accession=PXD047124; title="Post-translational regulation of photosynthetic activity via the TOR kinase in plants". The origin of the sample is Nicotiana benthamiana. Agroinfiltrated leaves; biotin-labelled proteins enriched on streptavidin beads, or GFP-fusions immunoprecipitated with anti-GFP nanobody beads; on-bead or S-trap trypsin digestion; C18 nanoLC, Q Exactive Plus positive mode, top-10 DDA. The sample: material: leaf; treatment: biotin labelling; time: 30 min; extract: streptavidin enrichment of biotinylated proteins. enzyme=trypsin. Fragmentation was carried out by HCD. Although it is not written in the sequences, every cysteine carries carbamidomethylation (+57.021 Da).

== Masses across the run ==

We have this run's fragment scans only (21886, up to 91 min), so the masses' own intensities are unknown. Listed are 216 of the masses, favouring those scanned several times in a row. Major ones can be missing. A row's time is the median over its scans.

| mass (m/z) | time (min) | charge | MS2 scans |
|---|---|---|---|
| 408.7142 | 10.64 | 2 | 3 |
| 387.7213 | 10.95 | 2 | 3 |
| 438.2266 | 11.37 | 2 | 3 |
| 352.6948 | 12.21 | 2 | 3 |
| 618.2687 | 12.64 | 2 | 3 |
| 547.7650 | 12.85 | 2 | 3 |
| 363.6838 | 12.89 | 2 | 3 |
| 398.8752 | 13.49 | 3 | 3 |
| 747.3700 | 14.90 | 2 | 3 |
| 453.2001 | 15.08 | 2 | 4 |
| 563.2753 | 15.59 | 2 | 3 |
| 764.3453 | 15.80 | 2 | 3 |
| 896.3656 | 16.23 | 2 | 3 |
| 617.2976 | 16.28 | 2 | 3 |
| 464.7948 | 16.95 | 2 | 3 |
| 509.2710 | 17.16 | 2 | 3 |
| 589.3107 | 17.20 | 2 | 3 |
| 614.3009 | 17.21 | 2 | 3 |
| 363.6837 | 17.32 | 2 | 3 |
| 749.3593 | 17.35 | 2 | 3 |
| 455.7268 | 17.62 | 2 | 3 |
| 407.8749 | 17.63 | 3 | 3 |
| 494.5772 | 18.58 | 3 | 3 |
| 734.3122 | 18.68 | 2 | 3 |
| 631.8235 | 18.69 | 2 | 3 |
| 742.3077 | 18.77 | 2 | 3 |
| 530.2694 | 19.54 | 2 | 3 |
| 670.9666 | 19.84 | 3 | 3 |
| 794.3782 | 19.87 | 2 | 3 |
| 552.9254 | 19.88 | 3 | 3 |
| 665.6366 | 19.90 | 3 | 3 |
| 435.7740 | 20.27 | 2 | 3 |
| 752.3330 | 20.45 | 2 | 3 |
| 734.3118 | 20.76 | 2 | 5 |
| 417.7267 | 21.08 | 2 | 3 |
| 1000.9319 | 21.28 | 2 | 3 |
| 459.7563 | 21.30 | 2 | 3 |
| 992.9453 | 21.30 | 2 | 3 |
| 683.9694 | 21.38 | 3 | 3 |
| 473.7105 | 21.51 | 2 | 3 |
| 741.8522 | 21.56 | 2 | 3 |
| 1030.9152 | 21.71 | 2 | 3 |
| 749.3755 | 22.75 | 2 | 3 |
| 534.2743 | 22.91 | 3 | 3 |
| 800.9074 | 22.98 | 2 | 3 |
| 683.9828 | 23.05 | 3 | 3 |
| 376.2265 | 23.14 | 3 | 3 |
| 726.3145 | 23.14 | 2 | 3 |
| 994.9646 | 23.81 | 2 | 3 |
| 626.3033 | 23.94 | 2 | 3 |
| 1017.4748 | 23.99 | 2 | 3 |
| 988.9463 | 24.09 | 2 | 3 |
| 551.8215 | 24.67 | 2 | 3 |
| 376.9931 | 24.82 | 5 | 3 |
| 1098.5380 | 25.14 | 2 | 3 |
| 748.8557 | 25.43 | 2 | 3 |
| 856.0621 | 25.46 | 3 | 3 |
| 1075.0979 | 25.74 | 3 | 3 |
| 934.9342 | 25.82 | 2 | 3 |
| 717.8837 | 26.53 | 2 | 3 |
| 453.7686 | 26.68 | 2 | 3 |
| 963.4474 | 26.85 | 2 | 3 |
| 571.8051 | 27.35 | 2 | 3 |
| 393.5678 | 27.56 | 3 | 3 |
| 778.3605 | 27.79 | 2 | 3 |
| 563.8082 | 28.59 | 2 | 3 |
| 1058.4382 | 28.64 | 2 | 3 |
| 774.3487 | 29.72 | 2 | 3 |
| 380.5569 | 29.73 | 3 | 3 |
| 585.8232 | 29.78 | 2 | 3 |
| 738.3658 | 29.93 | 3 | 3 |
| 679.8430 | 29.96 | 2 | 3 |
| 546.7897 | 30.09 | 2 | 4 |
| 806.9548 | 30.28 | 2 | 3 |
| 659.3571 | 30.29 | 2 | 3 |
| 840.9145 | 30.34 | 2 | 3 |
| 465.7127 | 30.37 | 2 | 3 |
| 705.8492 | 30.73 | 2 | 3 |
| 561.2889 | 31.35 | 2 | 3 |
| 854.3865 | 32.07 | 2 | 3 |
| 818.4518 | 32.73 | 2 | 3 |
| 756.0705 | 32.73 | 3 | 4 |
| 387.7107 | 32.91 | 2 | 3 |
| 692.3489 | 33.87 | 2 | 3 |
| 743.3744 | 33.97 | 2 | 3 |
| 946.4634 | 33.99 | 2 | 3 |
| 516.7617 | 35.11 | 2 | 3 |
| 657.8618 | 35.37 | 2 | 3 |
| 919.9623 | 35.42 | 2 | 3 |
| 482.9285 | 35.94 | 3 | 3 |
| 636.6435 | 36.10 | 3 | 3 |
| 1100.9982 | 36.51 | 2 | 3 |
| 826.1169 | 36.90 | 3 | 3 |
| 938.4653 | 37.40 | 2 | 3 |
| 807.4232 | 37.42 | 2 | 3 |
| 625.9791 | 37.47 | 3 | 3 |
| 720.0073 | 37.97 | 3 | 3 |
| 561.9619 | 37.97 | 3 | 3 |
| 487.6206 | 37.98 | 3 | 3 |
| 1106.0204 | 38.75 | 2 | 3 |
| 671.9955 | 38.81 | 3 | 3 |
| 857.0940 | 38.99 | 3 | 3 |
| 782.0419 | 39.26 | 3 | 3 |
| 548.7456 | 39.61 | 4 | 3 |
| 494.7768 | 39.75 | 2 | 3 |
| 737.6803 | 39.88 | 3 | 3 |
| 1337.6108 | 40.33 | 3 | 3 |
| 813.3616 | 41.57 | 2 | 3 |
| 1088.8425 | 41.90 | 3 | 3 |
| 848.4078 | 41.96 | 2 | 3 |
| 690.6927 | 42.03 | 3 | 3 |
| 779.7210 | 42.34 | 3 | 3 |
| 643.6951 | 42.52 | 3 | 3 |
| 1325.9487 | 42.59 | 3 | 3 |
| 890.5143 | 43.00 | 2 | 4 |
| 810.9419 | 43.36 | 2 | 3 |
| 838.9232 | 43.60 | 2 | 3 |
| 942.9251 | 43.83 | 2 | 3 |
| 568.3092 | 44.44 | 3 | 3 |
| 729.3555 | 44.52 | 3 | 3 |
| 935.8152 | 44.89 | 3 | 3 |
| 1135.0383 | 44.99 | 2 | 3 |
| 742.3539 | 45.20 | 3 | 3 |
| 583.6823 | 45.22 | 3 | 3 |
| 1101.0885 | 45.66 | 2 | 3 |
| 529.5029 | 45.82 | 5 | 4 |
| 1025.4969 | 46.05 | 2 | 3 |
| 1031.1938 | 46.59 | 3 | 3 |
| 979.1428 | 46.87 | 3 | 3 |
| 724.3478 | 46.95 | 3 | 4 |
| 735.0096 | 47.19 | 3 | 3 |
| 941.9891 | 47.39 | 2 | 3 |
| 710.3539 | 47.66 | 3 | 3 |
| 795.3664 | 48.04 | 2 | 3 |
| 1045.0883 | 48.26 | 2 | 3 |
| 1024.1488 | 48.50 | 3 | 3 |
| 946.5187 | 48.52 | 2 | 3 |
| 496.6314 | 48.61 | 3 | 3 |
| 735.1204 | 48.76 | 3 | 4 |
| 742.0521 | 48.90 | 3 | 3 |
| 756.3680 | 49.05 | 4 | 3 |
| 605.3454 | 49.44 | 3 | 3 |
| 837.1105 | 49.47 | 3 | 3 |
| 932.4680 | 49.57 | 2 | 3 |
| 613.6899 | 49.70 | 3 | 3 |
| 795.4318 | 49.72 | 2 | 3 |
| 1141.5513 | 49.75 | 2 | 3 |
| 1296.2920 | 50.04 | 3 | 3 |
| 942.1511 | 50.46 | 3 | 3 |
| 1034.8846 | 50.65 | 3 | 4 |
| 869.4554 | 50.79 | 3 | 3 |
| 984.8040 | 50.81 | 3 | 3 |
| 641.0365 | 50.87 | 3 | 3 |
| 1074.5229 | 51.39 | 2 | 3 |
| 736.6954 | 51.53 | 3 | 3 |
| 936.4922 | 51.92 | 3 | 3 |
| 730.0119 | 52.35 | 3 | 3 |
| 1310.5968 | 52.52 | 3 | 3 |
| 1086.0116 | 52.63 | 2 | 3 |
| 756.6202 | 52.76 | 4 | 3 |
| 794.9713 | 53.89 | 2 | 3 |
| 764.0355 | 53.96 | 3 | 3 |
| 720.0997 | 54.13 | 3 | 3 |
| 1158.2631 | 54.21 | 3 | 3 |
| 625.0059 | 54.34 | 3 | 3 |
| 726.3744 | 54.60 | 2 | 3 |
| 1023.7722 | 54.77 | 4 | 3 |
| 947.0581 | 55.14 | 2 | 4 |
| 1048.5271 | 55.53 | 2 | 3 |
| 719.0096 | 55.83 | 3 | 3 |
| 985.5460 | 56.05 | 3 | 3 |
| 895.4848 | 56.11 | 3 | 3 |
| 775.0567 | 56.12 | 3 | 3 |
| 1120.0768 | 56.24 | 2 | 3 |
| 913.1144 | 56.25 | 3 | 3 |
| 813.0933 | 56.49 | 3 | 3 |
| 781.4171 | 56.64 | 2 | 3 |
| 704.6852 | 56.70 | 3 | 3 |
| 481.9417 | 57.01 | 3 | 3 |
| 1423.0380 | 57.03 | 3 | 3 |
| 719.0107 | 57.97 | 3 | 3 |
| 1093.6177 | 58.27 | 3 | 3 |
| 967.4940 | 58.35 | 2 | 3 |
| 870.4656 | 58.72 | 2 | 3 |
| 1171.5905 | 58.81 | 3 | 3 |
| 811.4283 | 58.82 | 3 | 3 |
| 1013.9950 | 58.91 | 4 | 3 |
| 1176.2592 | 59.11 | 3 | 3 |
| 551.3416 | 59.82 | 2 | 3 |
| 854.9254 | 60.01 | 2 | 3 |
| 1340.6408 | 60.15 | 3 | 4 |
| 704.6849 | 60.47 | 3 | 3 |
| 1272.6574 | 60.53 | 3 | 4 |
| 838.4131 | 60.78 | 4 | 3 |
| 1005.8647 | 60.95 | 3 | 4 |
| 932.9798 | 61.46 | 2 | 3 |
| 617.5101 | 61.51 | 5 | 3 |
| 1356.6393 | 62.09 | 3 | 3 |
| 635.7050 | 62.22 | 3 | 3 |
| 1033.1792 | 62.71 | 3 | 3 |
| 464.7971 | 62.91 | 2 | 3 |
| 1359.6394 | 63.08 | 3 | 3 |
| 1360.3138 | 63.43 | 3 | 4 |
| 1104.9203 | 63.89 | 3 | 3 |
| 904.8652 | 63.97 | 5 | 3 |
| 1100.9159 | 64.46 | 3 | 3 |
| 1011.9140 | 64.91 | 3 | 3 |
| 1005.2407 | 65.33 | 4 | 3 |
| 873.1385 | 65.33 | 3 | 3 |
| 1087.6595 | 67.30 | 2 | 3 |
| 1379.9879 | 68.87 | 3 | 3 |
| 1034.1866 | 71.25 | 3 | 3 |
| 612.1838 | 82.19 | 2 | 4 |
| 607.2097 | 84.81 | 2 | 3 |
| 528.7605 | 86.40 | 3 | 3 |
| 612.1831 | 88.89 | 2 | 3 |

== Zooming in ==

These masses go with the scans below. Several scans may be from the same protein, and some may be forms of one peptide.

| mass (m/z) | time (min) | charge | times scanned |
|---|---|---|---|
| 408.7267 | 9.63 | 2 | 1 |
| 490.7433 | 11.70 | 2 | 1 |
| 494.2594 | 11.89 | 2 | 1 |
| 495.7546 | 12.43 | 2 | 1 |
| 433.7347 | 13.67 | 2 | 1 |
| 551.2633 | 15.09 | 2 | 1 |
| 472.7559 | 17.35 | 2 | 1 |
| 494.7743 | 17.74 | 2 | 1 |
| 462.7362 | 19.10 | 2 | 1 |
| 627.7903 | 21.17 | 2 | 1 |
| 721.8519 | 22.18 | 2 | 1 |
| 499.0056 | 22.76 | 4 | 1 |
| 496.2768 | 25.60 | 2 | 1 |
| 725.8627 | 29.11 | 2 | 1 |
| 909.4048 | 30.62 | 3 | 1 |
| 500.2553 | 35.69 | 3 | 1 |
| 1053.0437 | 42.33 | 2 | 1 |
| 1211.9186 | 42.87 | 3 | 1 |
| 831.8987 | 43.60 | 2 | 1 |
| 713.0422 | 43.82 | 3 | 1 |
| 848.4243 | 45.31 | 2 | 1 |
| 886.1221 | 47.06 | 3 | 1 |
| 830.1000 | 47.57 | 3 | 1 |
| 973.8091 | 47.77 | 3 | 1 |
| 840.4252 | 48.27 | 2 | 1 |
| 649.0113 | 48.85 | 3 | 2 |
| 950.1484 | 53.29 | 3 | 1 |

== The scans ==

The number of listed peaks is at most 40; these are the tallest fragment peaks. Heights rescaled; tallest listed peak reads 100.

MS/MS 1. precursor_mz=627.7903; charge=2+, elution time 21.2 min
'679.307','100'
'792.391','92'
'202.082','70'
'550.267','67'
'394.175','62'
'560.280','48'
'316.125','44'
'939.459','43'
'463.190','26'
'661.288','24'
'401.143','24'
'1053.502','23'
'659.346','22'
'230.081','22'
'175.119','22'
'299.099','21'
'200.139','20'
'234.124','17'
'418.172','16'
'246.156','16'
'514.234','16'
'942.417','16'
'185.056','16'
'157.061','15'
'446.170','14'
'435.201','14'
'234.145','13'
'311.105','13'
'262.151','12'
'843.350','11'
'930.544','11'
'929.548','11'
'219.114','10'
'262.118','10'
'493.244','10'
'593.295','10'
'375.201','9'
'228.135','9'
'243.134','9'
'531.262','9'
Peak labels: {"679.307": "y6", "792.391": "y7", "202.082": "b2", "550.267": "y5", "394.175": "y3", "316.125": "b3", "939.459": "y8", "463.190": "b4", "1053.502": "y9", "299.099": "b3-17", "234.124": "int. NF-28", "185.056": "b2-17", "446.170": "b4-17", "435.201": "a4", "234.145": "y2", "262.118": "int. NF", "493.244": "y4", "375.201": "int. NFI", "243.134": "int. IE"}
Ranked matches:
1) SNNFIEGVCSK (99%)
Source protein: V-type proton ATPase subunit C (LOC104234953, A0A1U7XB84, Nicotiana sylvestris)

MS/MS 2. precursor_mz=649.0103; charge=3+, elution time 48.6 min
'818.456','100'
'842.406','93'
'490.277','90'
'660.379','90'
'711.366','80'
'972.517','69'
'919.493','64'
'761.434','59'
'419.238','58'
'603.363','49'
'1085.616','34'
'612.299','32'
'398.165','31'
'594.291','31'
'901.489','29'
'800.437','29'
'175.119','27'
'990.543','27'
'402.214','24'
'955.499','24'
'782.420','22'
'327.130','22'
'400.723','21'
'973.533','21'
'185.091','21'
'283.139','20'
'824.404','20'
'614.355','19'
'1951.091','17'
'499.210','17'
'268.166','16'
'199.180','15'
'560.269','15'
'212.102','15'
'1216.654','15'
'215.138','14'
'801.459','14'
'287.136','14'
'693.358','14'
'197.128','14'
Peak labels: none
Ranked matches: not identified

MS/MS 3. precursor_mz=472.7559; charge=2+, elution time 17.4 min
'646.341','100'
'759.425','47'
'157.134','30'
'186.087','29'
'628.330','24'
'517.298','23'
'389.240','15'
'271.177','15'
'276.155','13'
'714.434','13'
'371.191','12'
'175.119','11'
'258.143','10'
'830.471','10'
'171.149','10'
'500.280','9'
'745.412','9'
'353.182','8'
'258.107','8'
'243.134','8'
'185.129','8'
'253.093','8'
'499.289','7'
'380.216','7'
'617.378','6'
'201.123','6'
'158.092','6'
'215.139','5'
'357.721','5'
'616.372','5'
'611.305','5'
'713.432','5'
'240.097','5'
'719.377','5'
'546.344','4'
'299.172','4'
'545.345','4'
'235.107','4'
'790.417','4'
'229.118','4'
Peak labels: {"646.341": "y5", "759.425": "y6", "157.134": "int. AI-28", "186.087": "b3", "628.330": "y5-18", "517.298": "y4", "389.240": "y3", "271.177": "a4", "276.155": "y2", "371.191": "int. IEQ", "258.143": "y2-18", "353.182": "int. IEQ-18", "258.107": "int. EQ", "243.134": "int. IE", "185.129": "int. AI", "499.289": "y4-18", "380.216": "y6^2+", "158.092": "a3", "215.139": "int. IE-28", "240.097": "int. EQ-18", "299.172": "b4"}
Ranked matches:
1) GGAIEQLEK (99%)
Source protein: ATP synthase subunit b, chloroplastic (atpF, Q3C1H3, Nicotiana sylvestris)

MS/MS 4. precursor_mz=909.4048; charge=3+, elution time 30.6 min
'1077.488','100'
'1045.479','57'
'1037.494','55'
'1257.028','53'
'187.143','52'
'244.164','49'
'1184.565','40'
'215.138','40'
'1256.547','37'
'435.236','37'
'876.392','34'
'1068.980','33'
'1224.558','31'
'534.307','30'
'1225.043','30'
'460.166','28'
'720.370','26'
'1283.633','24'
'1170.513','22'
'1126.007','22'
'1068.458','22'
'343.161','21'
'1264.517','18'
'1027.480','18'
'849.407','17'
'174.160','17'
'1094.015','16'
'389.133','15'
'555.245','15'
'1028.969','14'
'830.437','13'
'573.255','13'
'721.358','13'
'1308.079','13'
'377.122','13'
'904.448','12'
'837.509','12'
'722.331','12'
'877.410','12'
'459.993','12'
Peak labels: {"1077.488": "y18^2+", "1037.494": "y9", "187.143": "a2", "244.164": "a3", "1184.565": "y10", "215.138": "b2", "1256.547": "y22^2+", "435.236": "y3", "876.392": "y14-18^2+", "1068.980": "y18-17^2+", "534.307": "y4", "720.370": "y6", "1283.633": "y11", "1170.513": "y20^2+", "849.407": "y7", "389.133": "int. TGDD", "555.245": "b6-18", "1028.969": "y17^2+", "573.255": "b6"}
Ranked matches:
1) ITGDDAPGETWHM[Dioxidation]VFSTEGEVPYR (20%)
2) ITGDDAPGETW[Dioxidation]HMVFSTEGEVPYR (15%)
3) something else (65%)
The doubt is over which residue is modified.
Source protein: Ferredoxin--NADP reductase, chloroplastic (LOC104241035, A0A1U7XQ91, Nicotiana sylvestris), if the peptide is right

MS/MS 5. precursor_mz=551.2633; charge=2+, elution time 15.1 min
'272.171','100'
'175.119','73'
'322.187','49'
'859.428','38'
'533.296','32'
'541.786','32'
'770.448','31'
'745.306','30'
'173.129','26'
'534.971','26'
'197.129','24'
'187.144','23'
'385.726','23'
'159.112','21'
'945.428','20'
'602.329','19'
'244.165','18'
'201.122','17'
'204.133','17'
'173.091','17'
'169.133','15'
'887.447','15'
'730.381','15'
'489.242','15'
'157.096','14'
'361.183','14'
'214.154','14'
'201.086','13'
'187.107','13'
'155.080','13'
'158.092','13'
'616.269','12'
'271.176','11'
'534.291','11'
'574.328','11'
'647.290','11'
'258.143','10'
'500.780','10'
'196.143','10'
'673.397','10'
Peak labels: {"272.171": "y2", "175.119": "y1", "745.306": "y6", "945.428": "y8", "157.096": "b2", "158.092": "y1-17", "616.269": "y5"}
Ranked matches:
1) GVSLEDNDPR (99%)
Source protein: phosphomevalonate kinase (LOC104216953, A0A1U7VBJ0, Nicotiana sylvestris)
Looks chimeric with: QLEQLQGER (2+, m/z 550.79): y3 361.183, y4 489.242, y5 602.329, y6 730.381, y7 859.428

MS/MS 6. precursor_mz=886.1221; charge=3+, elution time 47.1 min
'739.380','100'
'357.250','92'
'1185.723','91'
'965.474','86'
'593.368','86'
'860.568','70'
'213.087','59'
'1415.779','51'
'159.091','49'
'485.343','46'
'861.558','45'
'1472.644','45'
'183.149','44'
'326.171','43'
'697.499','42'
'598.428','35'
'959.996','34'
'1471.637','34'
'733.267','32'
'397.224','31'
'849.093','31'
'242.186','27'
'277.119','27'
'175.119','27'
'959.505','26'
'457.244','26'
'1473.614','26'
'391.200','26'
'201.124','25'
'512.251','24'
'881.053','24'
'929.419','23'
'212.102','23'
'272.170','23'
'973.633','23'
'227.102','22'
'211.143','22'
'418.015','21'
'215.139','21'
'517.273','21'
Peak labels: {"739.380": "b6", "357.250": "y3", "1185.723": "y10", "965.474": "b8", "593.368": "y10^2+", "860.568": "y7", "213.087": "int. DP", "1415.779": "y12", "159.091": "immonium W", "485.343": "y4", "1472.644": "b12 13C", "183.149": "a2", "326.171": "int. PDL", "697.499": "y6", "598.428": "y5", "1471.637": "b12", "733.267": "int. PEFEDD", "397.224": "b3", "242.186": "y2-18", "277.119": "int. EF", "959.505": "y16^2+", "512.251": "int. PWID", "212.102": "int. NP", "973.633": "y8", "227.102": "int. PE", "211.143": "b2"}
Ranked matches:
1) IPWIDNPEFEDDPDLYVLKPIK (99%)
Source protein: Calreticulin (LOC104234366, A0A1U7XIC5, Nicotiana sylvestris)

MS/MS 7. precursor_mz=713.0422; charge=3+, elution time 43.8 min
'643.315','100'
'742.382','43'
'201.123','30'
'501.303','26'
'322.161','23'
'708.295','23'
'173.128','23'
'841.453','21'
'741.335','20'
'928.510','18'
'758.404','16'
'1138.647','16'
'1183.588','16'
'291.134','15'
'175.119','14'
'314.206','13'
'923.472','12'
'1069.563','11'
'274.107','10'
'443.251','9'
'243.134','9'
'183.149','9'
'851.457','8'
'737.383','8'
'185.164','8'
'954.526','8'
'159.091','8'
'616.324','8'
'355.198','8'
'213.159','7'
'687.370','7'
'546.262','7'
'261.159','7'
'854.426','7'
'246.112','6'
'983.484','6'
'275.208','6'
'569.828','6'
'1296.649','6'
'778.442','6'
Peak labels: {"643.315": "y5", "742.382": "y6", "201.123": "b2", "322.161": "y5^2+", "173.128": "a2", "841.453": "y7", "1183.588": "b12", "175.119": "y1", "314.206": "b3", "1069.563": "y9", "443.251": "b4", "243.134": "int. IE", "185.164": "int. LV-28", "213.159": "int. LV", "546.262": "y4"}
Ranked matches:
1) SLIEPDGGSLVDLVVPENQR (99%)
Source protein: sulfate adenylyltransferase (LOC104213769, A0A1U7VIE0, Nicotiana sylvestris)

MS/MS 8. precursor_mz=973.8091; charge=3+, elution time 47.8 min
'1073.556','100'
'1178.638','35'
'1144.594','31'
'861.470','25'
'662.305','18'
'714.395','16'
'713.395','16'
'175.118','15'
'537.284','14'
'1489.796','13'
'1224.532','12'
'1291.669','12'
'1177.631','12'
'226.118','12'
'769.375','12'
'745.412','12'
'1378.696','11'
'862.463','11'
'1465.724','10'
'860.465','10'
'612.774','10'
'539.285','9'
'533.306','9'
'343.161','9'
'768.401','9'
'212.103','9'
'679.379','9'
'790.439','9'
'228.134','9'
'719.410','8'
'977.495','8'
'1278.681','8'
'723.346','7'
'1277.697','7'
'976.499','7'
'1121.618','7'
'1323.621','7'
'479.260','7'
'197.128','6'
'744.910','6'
Peak labels: {"1073.556": "y11", "1144.594": "y12", "861.470": "y9", "175.118": "y1", "537.284": "y11^2+", "1224.532": "b12-18", "1291.669": "y13", "769.375": "b7", "1378.696": "y14", "1465.724": "y15", "539.285": "b5", "533.306": "y5", "343.161": "b3", "790.439": "y8", "228.134": "b2", "719.410": "y7", "977.495": "y10 13C", "976.499": "y10", "1323.621": "b13-18", "197.128": "int. PV"}
Ranked matches:
1) VQDPVTEEGAESVLSSFAPDAASVASSIR (99%)
Source protein: Alpha-1,4 glucan phosphorylase (LOC104216050, A0A1U7VPN5, Nicotiana sylvestris)

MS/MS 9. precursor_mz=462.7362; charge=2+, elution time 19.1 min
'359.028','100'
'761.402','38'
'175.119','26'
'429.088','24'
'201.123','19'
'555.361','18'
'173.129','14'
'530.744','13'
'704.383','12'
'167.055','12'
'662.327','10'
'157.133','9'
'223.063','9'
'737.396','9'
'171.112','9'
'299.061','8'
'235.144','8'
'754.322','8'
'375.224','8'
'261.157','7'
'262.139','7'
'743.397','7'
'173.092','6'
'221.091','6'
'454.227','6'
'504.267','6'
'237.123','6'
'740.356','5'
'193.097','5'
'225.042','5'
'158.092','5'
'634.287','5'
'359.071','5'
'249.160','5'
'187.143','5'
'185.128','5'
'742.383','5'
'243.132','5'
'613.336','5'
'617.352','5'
Peak labels: {"761.402": "y7", "704.383": "y6", "375.224": "y3", "262.139": "y2", "743.397": "y7-18", "221.091": "b2", "454.227": "precursor-17^2+", "504.267": "y4", "193.097": "a2", "617.352": "y5"}
Ranked matches:
1) YGSLELDK (99%)
Source protein: Alpha-1,4 glucan phosphorylase (LOC104216050, A0A1U7VPN5, Nicotiana sylvestris)

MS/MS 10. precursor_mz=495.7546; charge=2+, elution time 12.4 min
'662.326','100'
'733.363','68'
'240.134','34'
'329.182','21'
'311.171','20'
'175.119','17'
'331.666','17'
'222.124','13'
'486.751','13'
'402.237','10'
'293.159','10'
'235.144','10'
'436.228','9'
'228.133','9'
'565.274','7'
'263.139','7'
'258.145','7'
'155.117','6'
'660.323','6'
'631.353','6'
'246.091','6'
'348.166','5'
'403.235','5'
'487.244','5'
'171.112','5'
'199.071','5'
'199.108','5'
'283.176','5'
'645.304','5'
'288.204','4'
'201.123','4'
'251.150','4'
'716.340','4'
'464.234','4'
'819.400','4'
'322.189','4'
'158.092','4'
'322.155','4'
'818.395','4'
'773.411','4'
Peak labels: {"662.326": "y5", "733.363": "y6", "240.134": "b2-18", "329.182": "b3", "311.171": "b3-18", "175.119": "y1", "331.666": "y5^2+", "486.751": "precursor-18^2+", "436.228": "y3", "565.274": "y4", "258.145": "b2", "487.244": "precursor-17^2+", "645.304": "y5-17", "716.340": "y6-17", "322.189": "y2", "158.092": "y1-17"}
Ranked matches:
1) EKAPENFR (99%)
Source protein: Ferredoxin--NADP reductase, chloroplastic (LOC104241035, A0A1U7XQ91, Nicotiana sylvestris)

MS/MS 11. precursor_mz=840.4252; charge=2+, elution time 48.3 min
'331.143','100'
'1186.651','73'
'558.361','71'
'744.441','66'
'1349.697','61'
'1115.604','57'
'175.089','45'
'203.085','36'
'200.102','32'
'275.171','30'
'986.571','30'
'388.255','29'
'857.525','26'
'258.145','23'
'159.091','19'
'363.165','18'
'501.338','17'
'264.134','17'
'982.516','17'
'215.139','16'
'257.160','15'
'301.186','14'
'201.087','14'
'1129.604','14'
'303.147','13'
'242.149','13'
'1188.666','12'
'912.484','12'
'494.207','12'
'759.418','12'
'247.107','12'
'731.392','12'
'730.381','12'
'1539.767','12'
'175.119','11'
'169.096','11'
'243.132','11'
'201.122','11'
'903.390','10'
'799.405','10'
Peak labels: {"331.143": "b3", "1186.651": "y10", "558.361": "y5", "744.441": "y6", "1349.697": "y11", "1115.604": "y9", "175.089": "a2", "203.085": "b2", "200.102": "int. AQ", "275.171": "y2", "986.571": "y8", "388.255": "y3", "857.525": "y7", "258.145": "y2-17", "159.091": "immonium W", "363.165": "int. AQY", "501.338": "y4", "215.139": "int. EL-28", "257.160": "y2-18", "201.087": "int. AE", "303.147": "a3", "242.149": "int. LQ", "494.207": "b4", "730.381": "y12-18^2+", "243.132": "int. EL"}
Ranked matches:
1) MAQYAEELWGLLQK (99%)
Source protein: Ferredoxin--NADP reductase, chloroplastic (LOC104241035, A0A1U7XQ91, Nicotiana sylvestris)

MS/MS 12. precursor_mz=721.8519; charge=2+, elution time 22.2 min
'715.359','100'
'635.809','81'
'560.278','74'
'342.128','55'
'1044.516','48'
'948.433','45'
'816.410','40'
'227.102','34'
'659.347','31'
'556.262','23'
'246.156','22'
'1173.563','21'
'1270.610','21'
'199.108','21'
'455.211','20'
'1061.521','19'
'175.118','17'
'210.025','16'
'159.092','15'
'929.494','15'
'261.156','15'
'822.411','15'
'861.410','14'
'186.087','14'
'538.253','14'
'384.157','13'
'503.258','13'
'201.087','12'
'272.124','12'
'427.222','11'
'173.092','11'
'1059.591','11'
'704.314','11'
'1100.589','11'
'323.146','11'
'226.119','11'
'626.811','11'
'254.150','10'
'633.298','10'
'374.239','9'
Peak labels: {"715.359": "y6", "635.809": "y11^2+", "342.128": "int. PED", "1044.516": "y9", "816.410": "y7", "556.262": "int. PEDLT", "1173.563": "y10", "1270.610": "y11", "455.211": "int. PEDL", "929.494": "y8", "261.156": "y2", "427.222": "int. DLTP", "173.092": "b2", "626.811": "y11-18^2+"}
Ranked matches:
1) TAPEDLTPEEVNK (99%)
Source protein: Formate--tetrahydrofolate ligase (LOC104227962, A0A1U7WVD5, Nicotiana sylvestris)

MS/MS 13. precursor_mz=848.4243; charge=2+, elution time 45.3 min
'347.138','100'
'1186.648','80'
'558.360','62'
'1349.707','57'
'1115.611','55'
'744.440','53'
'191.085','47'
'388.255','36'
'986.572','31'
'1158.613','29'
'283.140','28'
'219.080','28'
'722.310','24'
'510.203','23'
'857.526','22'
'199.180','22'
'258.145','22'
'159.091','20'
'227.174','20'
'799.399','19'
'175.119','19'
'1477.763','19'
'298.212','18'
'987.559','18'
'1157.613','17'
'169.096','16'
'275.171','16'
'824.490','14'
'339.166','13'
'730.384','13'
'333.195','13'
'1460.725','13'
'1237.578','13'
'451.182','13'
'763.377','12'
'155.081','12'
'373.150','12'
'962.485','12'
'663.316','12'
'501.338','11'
Relative to scan 11, the neutral mass is about 16.00 Da heavier. Recurring here: that scan's y4, y5, y6, y7, y8, y9, y10 and y11. Moved by the same mass: that scan's b2 to 219.080, b3 to 347.138, b4 to 510.203.
Peak labels: {"347.138": "b3", "1186.648": "y10", "558.360": "y5", "1349.707": "y11", "1115.611": "y9", "744.440": "y6", "191.085": "a2", "388.255": "y3", "986.572": "y8", "283.140": "b3-64", "219.080": "b2", "510.203": "b4", "857.526": "y7", "199.180": "int. LL-28", "258.145": "y2-17", "159.091": "immonium W", "227.174": "int. LL", "1477.763": "y12", "275.171": "y2", "730.384": "y12-18^2+", "1460.725": "y12-17", "155.081": "b2-64", "501.338": "y4"}
Ranked matches:
1) M[Oxidation]AQYAEELWGLLQK (99%)
Source protein: Ferredoxin--NADP reductase, chloroplastic (LOC104241035, A0A1U7XQ91, Nicotiana sylvestris)

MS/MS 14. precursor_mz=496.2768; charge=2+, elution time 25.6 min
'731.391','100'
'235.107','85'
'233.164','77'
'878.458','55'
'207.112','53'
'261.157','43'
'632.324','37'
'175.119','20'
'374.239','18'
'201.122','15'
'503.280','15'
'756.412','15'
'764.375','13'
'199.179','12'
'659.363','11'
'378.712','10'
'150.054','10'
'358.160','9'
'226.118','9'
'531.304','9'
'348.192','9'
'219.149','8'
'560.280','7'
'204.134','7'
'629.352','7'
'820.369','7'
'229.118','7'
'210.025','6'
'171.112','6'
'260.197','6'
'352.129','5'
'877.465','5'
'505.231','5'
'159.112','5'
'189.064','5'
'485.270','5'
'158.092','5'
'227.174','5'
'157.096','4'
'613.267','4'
Peak labels: {"731.391": "b6", "233.164": "a2", "878.458": "y8", "261.157": "b2", "632.324": "y6", "374.239": "y4", "201.122": "int. VE-28", "503.280": "y5", "358.160": "int. VEE", "204.134": "y2", "229.118": "int. VE", "171.112": "int. LG", "505.231": "int. FVEE", "485.270": "y5-18"}
Ranked matches:
1) IFVEELGGK (99%)
Source protein: Phosphoglucomutase, cytoplasmic (LOC107794375, A0AC58SVF5, Nicotiana tabacum)

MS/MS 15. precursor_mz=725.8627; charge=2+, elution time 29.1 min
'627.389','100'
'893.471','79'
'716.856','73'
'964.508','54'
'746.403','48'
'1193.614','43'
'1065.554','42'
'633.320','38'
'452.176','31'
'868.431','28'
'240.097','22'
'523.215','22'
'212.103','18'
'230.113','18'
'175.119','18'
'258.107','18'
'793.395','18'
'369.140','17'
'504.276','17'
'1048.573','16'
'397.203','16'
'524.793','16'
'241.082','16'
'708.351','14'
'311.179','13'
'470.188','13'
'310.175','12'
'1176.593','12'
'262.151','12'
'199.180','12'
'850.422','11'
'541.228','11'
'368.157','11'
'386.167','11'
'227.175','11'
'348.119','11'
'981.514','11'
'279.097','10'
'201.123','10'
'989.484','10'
Peak labels: {"893.471": "y7", "716.856": "precursor-18^2+", "964.508": "y8", "746.403": "y6", "1193.614": "y10", "1065.554": "y9", "633.320": "y5", "240.097": "b2-18", "230.113": "a2", "175.119": "y1", "258.107": "b2", "369.140": "b3-17", "504.276": "y4", "241.082": "b2-17", "470.188": "b4-17", "1176.593": "y10-17", "262.151": "y2", "541.228": "b5-17", "368.157": "b3-18", "386.167": "b3", "201.123": "int. IS"}
Ranked matches:
1) QEQTAFIEEISR (99%)
Source protein: Poly(U)-specific endoribonuclease-B (LOC104225777, A0A1U7WBC2, Nicotiana sylvestris)

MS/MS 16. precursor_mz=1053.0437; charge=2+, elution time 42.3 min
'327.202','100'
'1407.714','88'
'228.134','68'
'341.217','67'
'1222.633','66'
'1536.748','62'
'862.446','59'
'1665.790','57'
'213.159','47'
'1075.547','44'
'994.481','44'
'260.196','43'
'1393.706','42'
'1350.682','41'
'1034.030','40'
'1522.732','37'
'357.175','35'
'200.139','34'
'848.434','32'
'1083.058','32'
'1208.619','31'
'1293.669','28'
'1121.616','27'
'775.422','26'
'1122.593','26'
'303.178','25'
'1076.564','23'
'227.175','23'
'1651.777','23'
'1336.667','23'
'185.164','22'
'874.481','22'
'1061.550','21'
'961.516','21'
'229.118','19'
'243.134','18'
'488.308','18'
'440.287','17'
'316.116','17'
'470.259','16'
Peak labels: {"327.202": "b3", "1407.714": "y14", "228.134": "int. LN", "341.217": "int. LNL", "1222.633": "y11", "1536.748": "y15", "862.446": "y8", "1665.790": "y16", "213.159": "b2", "1075.547": "y10", "260.196": "y2", "1350.682": "y13", "357.175": "int. NLE", "200.139": "int. LN-28", "1293.669": "y12", "775.422": "y7", "227.175": "int. IL", "185.164": "a2", "961.516": "y9", "229.118": "int. DI", "243.134": "int. LE", "488.308": "y4", "440.287": "b4", "470.259": "int. LNLE"}
Ranked matches:
1) VLNLEEGGAFNVSSAEDILK (99%)
Source protein: Glutaredoxin-dependent peroxiredoxin (LOC104224168, A0A1U7WIJ1, Nicotiana sylvestris)

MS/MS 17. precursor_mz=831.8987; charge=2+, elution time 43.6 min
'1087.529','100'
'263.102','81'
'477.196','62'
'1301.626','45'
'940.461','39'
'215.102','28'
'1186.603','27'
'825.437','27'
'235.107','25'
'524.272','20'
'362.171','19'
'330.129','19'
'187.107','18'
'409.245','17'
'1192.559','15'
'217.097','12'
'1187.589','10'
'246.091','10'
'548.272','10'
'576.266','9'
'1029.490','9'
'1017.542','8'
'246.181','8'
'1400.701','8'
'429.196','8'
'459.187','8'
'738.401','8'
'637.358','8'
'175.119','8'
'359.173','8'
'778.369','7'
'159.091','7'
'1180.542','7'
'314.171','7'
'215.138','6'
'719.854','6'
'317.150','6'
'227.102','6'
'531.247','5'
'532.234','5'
Peak labels: {"1087.529": "y9", "263.102": "b2", "477.196": "b4", "1301.626": "y11", "940.461": "y8", "215.102": "int. DV", "1186.603": "y10", "825.437": "y7", "235.107": "a2", "524.272": "y4", "362.171": "b3", "330.129": "int. DVD", "187.107": "int. DV-28", "409.245": "y3", "548.272": "a5", "576.266": "b5", "246.181": "y2", "1400.701": "y12", "429.196": "int. DVDV", "459.187": "b4-18", "738.401": "y6", "637.358": "y5", "314.171": "int. VDV", "215.138": "int. TI"}
Ranked matches:
1) FDVDVFDSTIDYVK (99%)
Source protein: Phosphoglucomutase, cytoplasmic (LOC107794375, A0AC58SVF5, Nicotiana tabacum)

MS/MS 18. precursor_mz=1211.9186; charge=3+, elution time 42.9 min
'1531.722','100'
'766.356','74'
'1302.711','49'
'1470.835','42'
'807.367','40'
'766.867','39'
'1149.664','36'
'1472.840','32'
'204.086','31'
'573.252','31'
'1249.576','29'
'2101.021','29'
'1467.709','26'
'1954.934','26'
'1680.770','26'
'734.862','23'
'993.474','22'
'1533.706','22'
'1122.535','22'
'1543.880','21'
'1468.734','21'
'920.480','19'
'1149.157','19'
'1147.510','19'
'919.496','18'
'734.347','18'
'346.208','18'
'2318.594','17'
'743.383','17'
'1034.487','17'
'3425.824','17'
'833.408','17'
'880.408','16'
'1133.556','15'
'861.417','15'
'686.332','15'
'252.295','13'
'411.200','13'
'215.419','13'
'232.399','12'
Peak labels: {"1531.722": "y16", "766.356": "y16^2+", "807.367": "y8", "573.252": "b6", "1249.576": "y13", "2101.021": "b19", "1467.709": "y16-64", "1680.770": "y32^2+", "993.474": "y10", "346.208": "y3", "833.408": "b8", "686.332": "b7", "411.200": "int. PGQGA"}
Ranked matches:
1) TAVDDALFADYKPTNAFLFPGQGAQSVGM[Oxidation]GAEAQK with an M+2 precursor (85%)
2) something else (15%)
Source protein: Malonyl-CoA-acyl carrier protein transacylase, mitochondrial (LOC104248364, A0A1U7YIG7, Nicotiana sylvestris)

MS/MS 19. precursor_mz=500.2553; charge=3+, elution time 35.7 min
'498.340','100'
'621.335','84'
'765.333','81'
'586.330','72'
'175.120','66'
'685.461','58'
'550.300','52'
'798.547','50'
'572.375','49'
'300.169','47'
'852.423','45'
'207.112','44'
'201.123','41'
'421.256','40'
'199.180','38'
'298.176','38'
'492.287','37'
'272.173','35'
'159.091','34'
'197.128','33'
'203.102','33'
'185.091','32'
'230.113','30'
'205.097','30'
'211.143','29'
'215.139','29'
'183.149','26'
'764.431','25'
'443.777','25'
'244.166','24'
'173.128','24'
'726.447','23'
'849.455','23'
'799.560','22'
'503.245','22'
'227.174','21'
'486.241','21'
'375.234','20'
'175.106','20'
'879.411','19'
Peak labels: {"621.335": "y5", "765.333": "b7", "175.120": "y1", "550.300": "y4", "421.256": "y3", "849.455": "y7", "503.245": "b5"}
Ranked matches:
1) KGTDTFDIAEFVR (99%)
Source protein: Methylthioribose-1-phosphate isomerase (LOC104230477, A0A1U7X552, Nicotiana sylvestris)

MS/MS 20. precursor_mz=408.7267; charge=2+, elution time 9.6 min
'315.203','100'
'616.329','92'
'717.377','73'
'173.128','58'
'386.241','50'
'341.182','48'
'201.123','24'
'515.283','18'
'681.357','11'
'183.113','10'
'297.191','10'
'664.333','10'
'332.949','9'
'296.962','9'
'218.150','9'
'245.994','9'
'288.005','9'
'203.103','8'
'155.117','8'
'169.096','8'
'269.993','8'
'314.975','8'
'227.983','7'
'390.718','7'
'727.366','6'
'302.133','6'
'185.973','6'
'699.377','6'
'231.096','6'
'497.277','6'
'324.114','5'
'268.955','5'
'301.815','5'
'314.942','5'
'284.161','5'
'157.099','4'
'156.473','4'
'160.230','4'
Peak labels: {"315.203": "y3", "616.329": "y6", "717.377": "y7", "173.128": "a2", "386.241": "y4", "201.123": "b2", "515.283": "y5", "183.113": "b2-18", "297.191": "y3-18", "218.150": "y2", "203.103": "int. TT", "169.096": "int. AP", "302.133": "int. TEA", "231.096": "int. TE", "497.277": "y5-18", "284.161": "b3-18"}
Ranked matches:
1) VTTEAPAK (99%)
Source protein: Ferredoxin--NADP reductase, chloroplastic (LOC104241035, A0A1U7XQ91, Nicotiana sylvestris)

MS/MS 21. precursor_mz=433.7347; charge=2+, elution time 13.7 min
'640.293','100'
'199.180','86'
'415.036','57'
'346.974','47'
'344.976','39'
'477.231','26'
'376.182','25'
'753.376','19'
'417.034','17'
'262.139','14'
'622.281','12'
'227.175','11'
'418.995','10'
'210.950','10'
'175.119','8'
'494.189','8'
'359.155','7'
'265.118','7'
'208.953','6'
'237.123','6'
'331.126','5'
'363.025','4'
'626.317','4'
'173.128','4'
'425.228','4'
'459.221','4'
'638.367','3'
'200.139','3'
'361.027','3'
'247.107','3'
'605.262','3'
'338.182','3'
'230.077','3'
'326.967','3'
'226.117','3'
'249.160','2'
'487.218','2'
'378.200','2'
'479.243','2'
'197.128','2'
Peak labels: {"640.293": "y5", "199.180": "a2", "477.231": "y4", "376.182": "y3", "753.376": "y6", "262.139": "y2", "622.281": "y5-18", "227.175": "b2", "494.189": "int. YTND", "359.155": "y3-17", "265.118": "int. YT", "237.123": "int. YT-28", "331.126": "int. TND", "459.221": "y4-18", "247.107": "int. YT-18", "230.077": "int. ND", "378.200": "int. IYT"}
Ranked matches:
1) LIYTNDK (99%)
Source protein: Ferredoxin--NADP reductase, chloroplastic (LOC104241035, A0A1U7XQ91, Nicotiana sylvestris)

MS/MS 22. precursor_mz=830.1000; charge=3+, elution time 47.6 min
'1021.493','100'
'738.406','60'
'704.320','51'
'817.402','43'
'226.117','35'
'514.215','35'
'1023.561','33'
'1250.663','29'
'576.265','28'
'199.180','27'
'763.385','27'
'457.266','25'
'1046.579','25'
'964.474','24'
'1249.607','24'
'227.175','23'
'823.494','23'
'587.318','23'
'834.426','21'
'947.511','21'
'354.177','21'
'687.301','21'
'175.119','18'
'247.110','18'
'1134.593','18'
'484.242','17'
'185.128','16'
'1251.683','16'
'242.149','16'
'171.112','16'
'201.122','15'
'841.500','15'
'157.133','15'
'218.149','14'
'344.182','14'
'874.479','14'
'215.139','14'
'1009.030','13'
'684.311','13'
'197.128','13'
Peak labels: {"1021.493": "y9", "704.320": "y6", "817.402": "y7", "514.215": "int. PTEAD", "576.265": "y5", "199.180": "a2", "457.266": "b4", "964.474": "y8", "1249.607": "y11", "227.175": "b2", "823.494": "b8-18", "687.301": "y6-17", "1134.593": "y10", "242.149": "int. LQ", "171.112": "int. LG", "201.122": "y2-17", "841.500": "b8", "218.149": "y2", "344.182": "int. LTE", "215.139": "int. LT", "197.128": "int. LT-18"}
Ranked matches:
1) LLTELLGTPTEADLGFLQNEDAK (99%)
Source protein: Mitogen-activated protein kinase (LOC107821857, Q40598, Nicotiana tabacum)

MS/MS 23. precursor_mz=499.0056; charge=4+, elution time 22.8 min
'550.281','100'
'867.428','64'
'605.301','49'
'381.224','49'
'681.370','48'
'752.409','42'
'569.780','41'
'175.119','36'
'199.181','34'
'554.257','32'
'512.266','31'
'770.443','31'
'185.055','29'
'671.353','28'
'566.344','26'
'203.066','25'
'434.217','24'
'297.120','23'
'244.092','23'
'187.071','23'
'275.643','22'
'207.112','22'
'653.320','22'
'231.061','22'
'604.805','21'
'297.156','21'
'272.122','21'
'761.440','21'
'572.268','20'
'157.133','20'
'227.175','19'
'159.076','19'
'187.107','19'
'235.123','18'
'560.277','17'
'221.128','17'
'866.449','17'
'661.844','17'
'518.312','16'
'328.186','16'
Peak labels: {"867.428": "y8", "605.301": "y12^2+", "381.224": "y3", "681.370": "y6", "752.409": "y7", "569.780": "y11^2+", "554.257": "b6-18", "512.266": "y10^2+", "566.344": "y5", "434.217": "y8^2+", "297.120": "b3-18", "244.092": "int. ADG", "187.071": "b2", "653.320": "b7-18", "572.268": "b6", "159.076": "a2", "661.844": "y13^2+"}
Ranked matches:
1) EGQSIGVIADGVDAN[Deamidated]GKPHK (99%)
Source protein: Ferredoxin--NADP reductase, chloroplastic (LOC104241035, A0A1U7XQ91, Nicotiana sylvestris)

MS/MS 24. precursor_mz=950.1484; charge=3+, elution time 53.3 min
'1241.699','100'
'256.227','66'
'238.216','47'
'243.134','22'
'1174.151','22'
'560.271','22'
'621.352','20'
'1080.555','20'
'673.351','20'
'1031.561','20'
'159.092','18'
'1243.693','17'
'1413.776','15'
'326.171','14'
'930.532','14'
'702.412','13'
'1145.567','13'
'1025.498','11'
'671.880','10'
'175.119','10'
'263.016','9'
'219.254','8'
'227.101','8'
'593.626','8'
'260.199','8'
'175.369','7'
Peak labels: {"1241.699": "y11", "560.271": "b5", "621.352": "y11^2+", "673.351": "b6", "1031.561": "y9", "1413.776": "y13", "326.171": "int. PEV", "930.532": "y8", "702.412": "y6", "671.880": "y12^2+", "227.101": "int. PE", "260.199": "y2"}
Ranked matches:
1) FSPEVLSSAQNAGM[Oxidation]ATPLTEVIDDVLK (90%)
Source protein: phosphomevalonate kinase (LOC104216953, A0A1U7VBJ0, Nicotiana sylvestris)

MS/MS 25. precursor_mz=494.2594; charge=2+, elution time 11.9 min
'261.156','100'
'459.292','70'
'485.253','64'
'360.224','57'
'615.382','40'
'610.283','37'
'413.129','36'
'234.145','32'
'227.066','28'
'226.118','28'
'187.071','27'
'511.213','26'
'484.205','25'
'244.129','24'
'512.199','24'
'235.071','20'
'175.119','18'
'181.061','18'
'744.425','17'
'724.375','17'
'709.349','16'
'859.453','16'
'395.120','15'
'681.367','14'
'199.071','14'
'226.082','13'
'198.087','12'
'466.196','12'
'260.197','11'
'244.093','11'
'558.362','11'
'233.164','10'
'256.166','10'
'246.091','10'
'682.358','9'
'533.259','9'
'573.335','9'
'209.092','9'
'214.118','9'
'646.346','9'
Peak labels: {"261.156": "y2", "459.292": "y4", "485.253": "precursor-18^2+", "360.224": "y3", "615.382": "y6", "610.283": "b6-18", "413.129": "b4-17", "227.066": "b2-17", "187.071": "int. EG", "511.213": "b5-18", "244.129": "y2-17", "512.199": "b5-17", "744.425": "y7", "709.349": "b7-18", "859.453": "y8", "226.082": "b2-18", "244.093": "b2", "558.362": "y5", "256.166": "int. GVV", "214.118": "int. VN"}
Ranked matches:
1) QDEGVVVNK (99%)
Source protein: Ferredoxin--NADP reductase, chloroplastic (LOC104241035, A0A1U7XQ91, Nicotiana sylvestris)

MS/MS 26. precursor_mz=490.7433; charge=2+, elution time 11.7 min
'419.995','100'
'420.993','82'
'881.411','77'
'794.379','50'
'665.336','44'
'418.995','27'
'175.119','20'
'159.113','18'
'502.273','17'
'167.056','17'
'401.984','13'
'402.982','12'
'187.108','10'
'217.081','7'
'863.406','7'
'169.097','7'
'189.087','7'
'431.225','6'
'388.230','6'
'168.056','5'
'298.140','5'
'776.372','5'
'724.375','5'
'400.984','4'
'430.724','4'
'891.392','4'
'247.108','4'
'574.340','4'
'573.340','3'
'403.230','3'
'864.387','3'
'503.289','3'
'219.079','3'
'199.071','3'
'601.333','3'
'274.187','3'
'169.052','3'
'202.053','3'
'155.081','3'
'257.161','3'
Peak labels: {"881.411": "y7", "794.379": "y6", "665.336": "y5", "175.119": "y1", "159.113": "a2", "502.273": "y4", "187.108": "b2", "217.081": "int. SE", "863.406": "y7-18", "169.097": "b2-18", "189.087": "int. SE-28", "388.230": "y3", "298.140": "b3-18", "776.372": "y6-18", "864.387": "y7-17", "199.071": "int. SE-18", "274.187": "y2", "257.161": "y2-17"}
Ranked matches:
1) VSEYNNVR (99%)
Source protein: V-type proton ATPase subunit C (LOC104234953, A0A1U7XB84, Nicotiana sylvestris)

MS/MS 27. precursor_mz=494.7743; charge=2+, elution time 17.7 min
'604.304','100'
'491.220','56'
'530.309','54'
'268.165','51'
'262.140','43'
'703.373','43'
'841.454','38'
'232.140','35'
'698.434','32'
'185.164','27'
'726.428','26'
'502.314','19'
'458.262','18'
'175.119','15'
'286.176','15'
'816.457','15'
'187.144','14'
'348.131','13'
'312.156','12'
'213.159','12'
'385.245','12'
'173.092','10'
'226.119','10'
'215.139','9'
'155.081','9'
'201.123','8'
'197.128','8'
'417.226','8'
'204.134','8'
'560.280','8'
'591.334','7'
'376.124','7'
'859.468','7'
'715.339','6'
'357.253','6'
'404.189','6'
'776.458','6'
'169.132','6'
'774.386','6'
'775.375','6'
Peak labels: {"604.304": "y6", "491.220": "y5", "268.165": "b3-18", "703.373": "y7", "232.140": "y2", "185.164": "int. LV-28", "175.119": "y1", "286.176": "b3", "816.457": "y8", "187.144": "int. TL-28", "213.159": "int. LV", "385.245": "b4", "173.092": "b2", "215.139": "int. TL", "155.081": "b2-18", "201.123": "int. IS", "197.128": "int. TL-18", "404.189": "y4"}
Ranked matches:
1) ATLVISGDGR (99%)
Source protein: Phosphoglucomutase, cytoplasmic (LOC107794375, A0AC58SVF5, Nicotiana tabacum)

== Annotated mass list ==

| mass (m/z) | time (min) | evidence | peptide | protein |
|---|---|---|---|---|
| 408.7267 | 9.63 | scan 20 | VTTEAPAK | Ferredoxin--NADP reductase, chloroplastic (A0A1U7XQ91) |
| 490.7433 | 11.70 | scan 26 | VSEYNNVR | V-type proton ATPase subunit C (A0A1U7XB84) |
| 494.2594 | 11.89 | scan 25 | QDEGVVVNK | Ferredoxin--NADP reductase, chloroplastic (A0A1U7XQ91) |
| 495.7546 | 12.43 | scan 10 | EKAPENFR | Ferredoxin--NADP reductase, chloroplastic (A0A1U7XQ91) |
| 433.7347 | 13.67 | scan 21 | LIYTNDK | Ferredoxin--NADP reductase, chloroplastic (A0A1U7XQ91) |
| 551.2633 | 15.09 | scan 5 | GVSLEDNDPR | phosphomevalonate kinase (A0A1U7VBJ0) |
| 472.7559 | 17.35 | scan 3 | GGAIEQLEK | atpF |
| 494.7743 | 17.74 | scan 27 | ATLVISGDGR | Phosphoglucomutase, cytoplasmic (A0AC58SVF5) |
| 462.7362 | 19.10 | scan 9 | YGSLELDK | Alpha-1,4 glucan phosphorylase (A0A1U7VPN5) |
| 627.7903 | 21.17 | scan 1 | SNNFIEGVCSK | V-type proton ATPase subunit C (A0A1U7XB84) |
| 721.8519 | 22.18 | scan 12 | TAPEDLTPEEVNK | Formate--tetrahydrofolate ligase (A0A1U7WVD5) |
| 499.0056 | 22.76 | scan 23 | EGQSIGVIADGVDAN[Deamidated]GKPHK | Ferredoxin--NADP reductase, chloroplastic (A0A1U7XQ91) |
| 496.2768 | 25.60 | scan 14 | IFVEELGGK | Phosphoglucomutase, cytoplasmic (A0AC58SVF5) |
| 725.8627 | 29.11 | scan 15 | QEQTAFIEEISR | Poly(U)-specific endoribonuclease-B (A0A1U7WBC2) |
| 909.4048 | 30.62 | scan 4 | ITGDDAPGETWHM[Dioxidation]VFSTEGEVPYR (only a guess) | Ferredoxin--NADP reductase, chloroplastic (A0A1U7XQ91), if the peptide is right |
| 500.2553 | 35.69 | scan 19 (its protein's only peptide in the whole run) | KGTDTFDIAEFVR | Methylthioribose-1-phosphate isomerase (A0A1U7X552) (rests on one peptide) |
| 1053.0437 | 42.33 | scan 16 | VLNLEEGGAFNVSSAEDILK | Glutaredoxin-dependent peroxiredoxin (A0A1U7WIJ1) |
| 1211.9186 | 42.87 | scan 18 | TAVDDALFADYKPTNAFLFPGQGAQSVGM[Oxidation]GAEAQK with an M+2 precursor | Malonyl-CoA-acyl carrier protein transacylase, mitochondrial (A0A1U7YIG7) |
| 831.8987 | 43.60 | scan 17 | FDVDVFDSTIDYVK | Phosphoglucomutase, cytoplasmic (A0AC58SVF5) |
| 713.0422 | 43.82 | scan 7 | SLIEPDGGSLVDLVVPENQR | sulfate adenylyltransferase (A0A1U7VIE0) |
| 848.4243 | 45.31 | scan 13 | M[Oxidation]AQYAEELWGLLQK | Ferredoxin--NADP reductase, chloroplastic (A0A1U7XQ91) |
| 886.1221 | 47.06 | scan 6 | IPWIDNPEFEDDPDLYVLKPIK | Calreticulin (A0A1U7XIC5) |
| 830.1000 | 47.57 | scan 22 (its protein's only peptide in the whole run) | LLTELLGTPTEADLGFLQNEDAK | Mitogen-activated protein kinase (Q40598) (rests on one peptide) |
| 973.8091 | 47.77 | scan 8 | VQDPVTEEGAESVLSSFAPDAASVASSIR | Alpha-1,4 glucan phosphorylase (A0A1U7VPN5) |
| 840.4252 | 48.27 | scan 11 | MAQYAEELWGLLQK | Ferredoxin--NADP reductase, chloroplastic (A0A1U7XQ91) |
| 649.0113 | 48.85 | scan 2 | unknown | - |
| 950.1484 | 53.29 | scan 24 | FSPEVLSSAQNAGM[Oxidation]ATPLTEVIDDVLK | phosphomevalonate kinase (A0A1U7VBJ0) |

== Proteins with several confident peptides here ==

- Scans 1 and 26: 2 peptides of V-type proton ATPase subunit C (LOC104234953, A0A1U7XB84, Nicotiana sylvestris). These scans cover residues 64-74 and 142-149 of its 376 residues.
- Scans 5 and 24: 2 peptides of phosphomevalonate kinase (LOC104216953, A0A1U7VBJ0, Nicotiana sylvestris). These scans cover residues 260-286 and 486-495 of its 510 residues.
- Scans 8 and 9: 2 peptides of Alpha-1,4 glucan phosphorylase (LOC104216050, A0A1U7VPN5, Nicotiana sylvestris). These scans cover residues 65-93 and 476-483 of its 976 residues.
- Scans 10, 11, 13, 20, 21, 23 and 25: 6 peptides of Ferredoxin--NADP reductase, chloroplastic (LOC104241035, A0A1U7XQ91, Nicotiana sylvestris). These scans cover residues 56-63, 71-79, 120-139, 166-172, 269-276 and 299-312 of its 362 residues. Scan 4 may belong here too.
- Scans 14, 17 and 27: 3 peptides of Phosphoglucomutase, cytoplasmic (LOC107794375, A0AC58SVF5, Nicotiana tabacum). These scans cover residues 56-65, 190-203 and 241-249 of its 583 residues.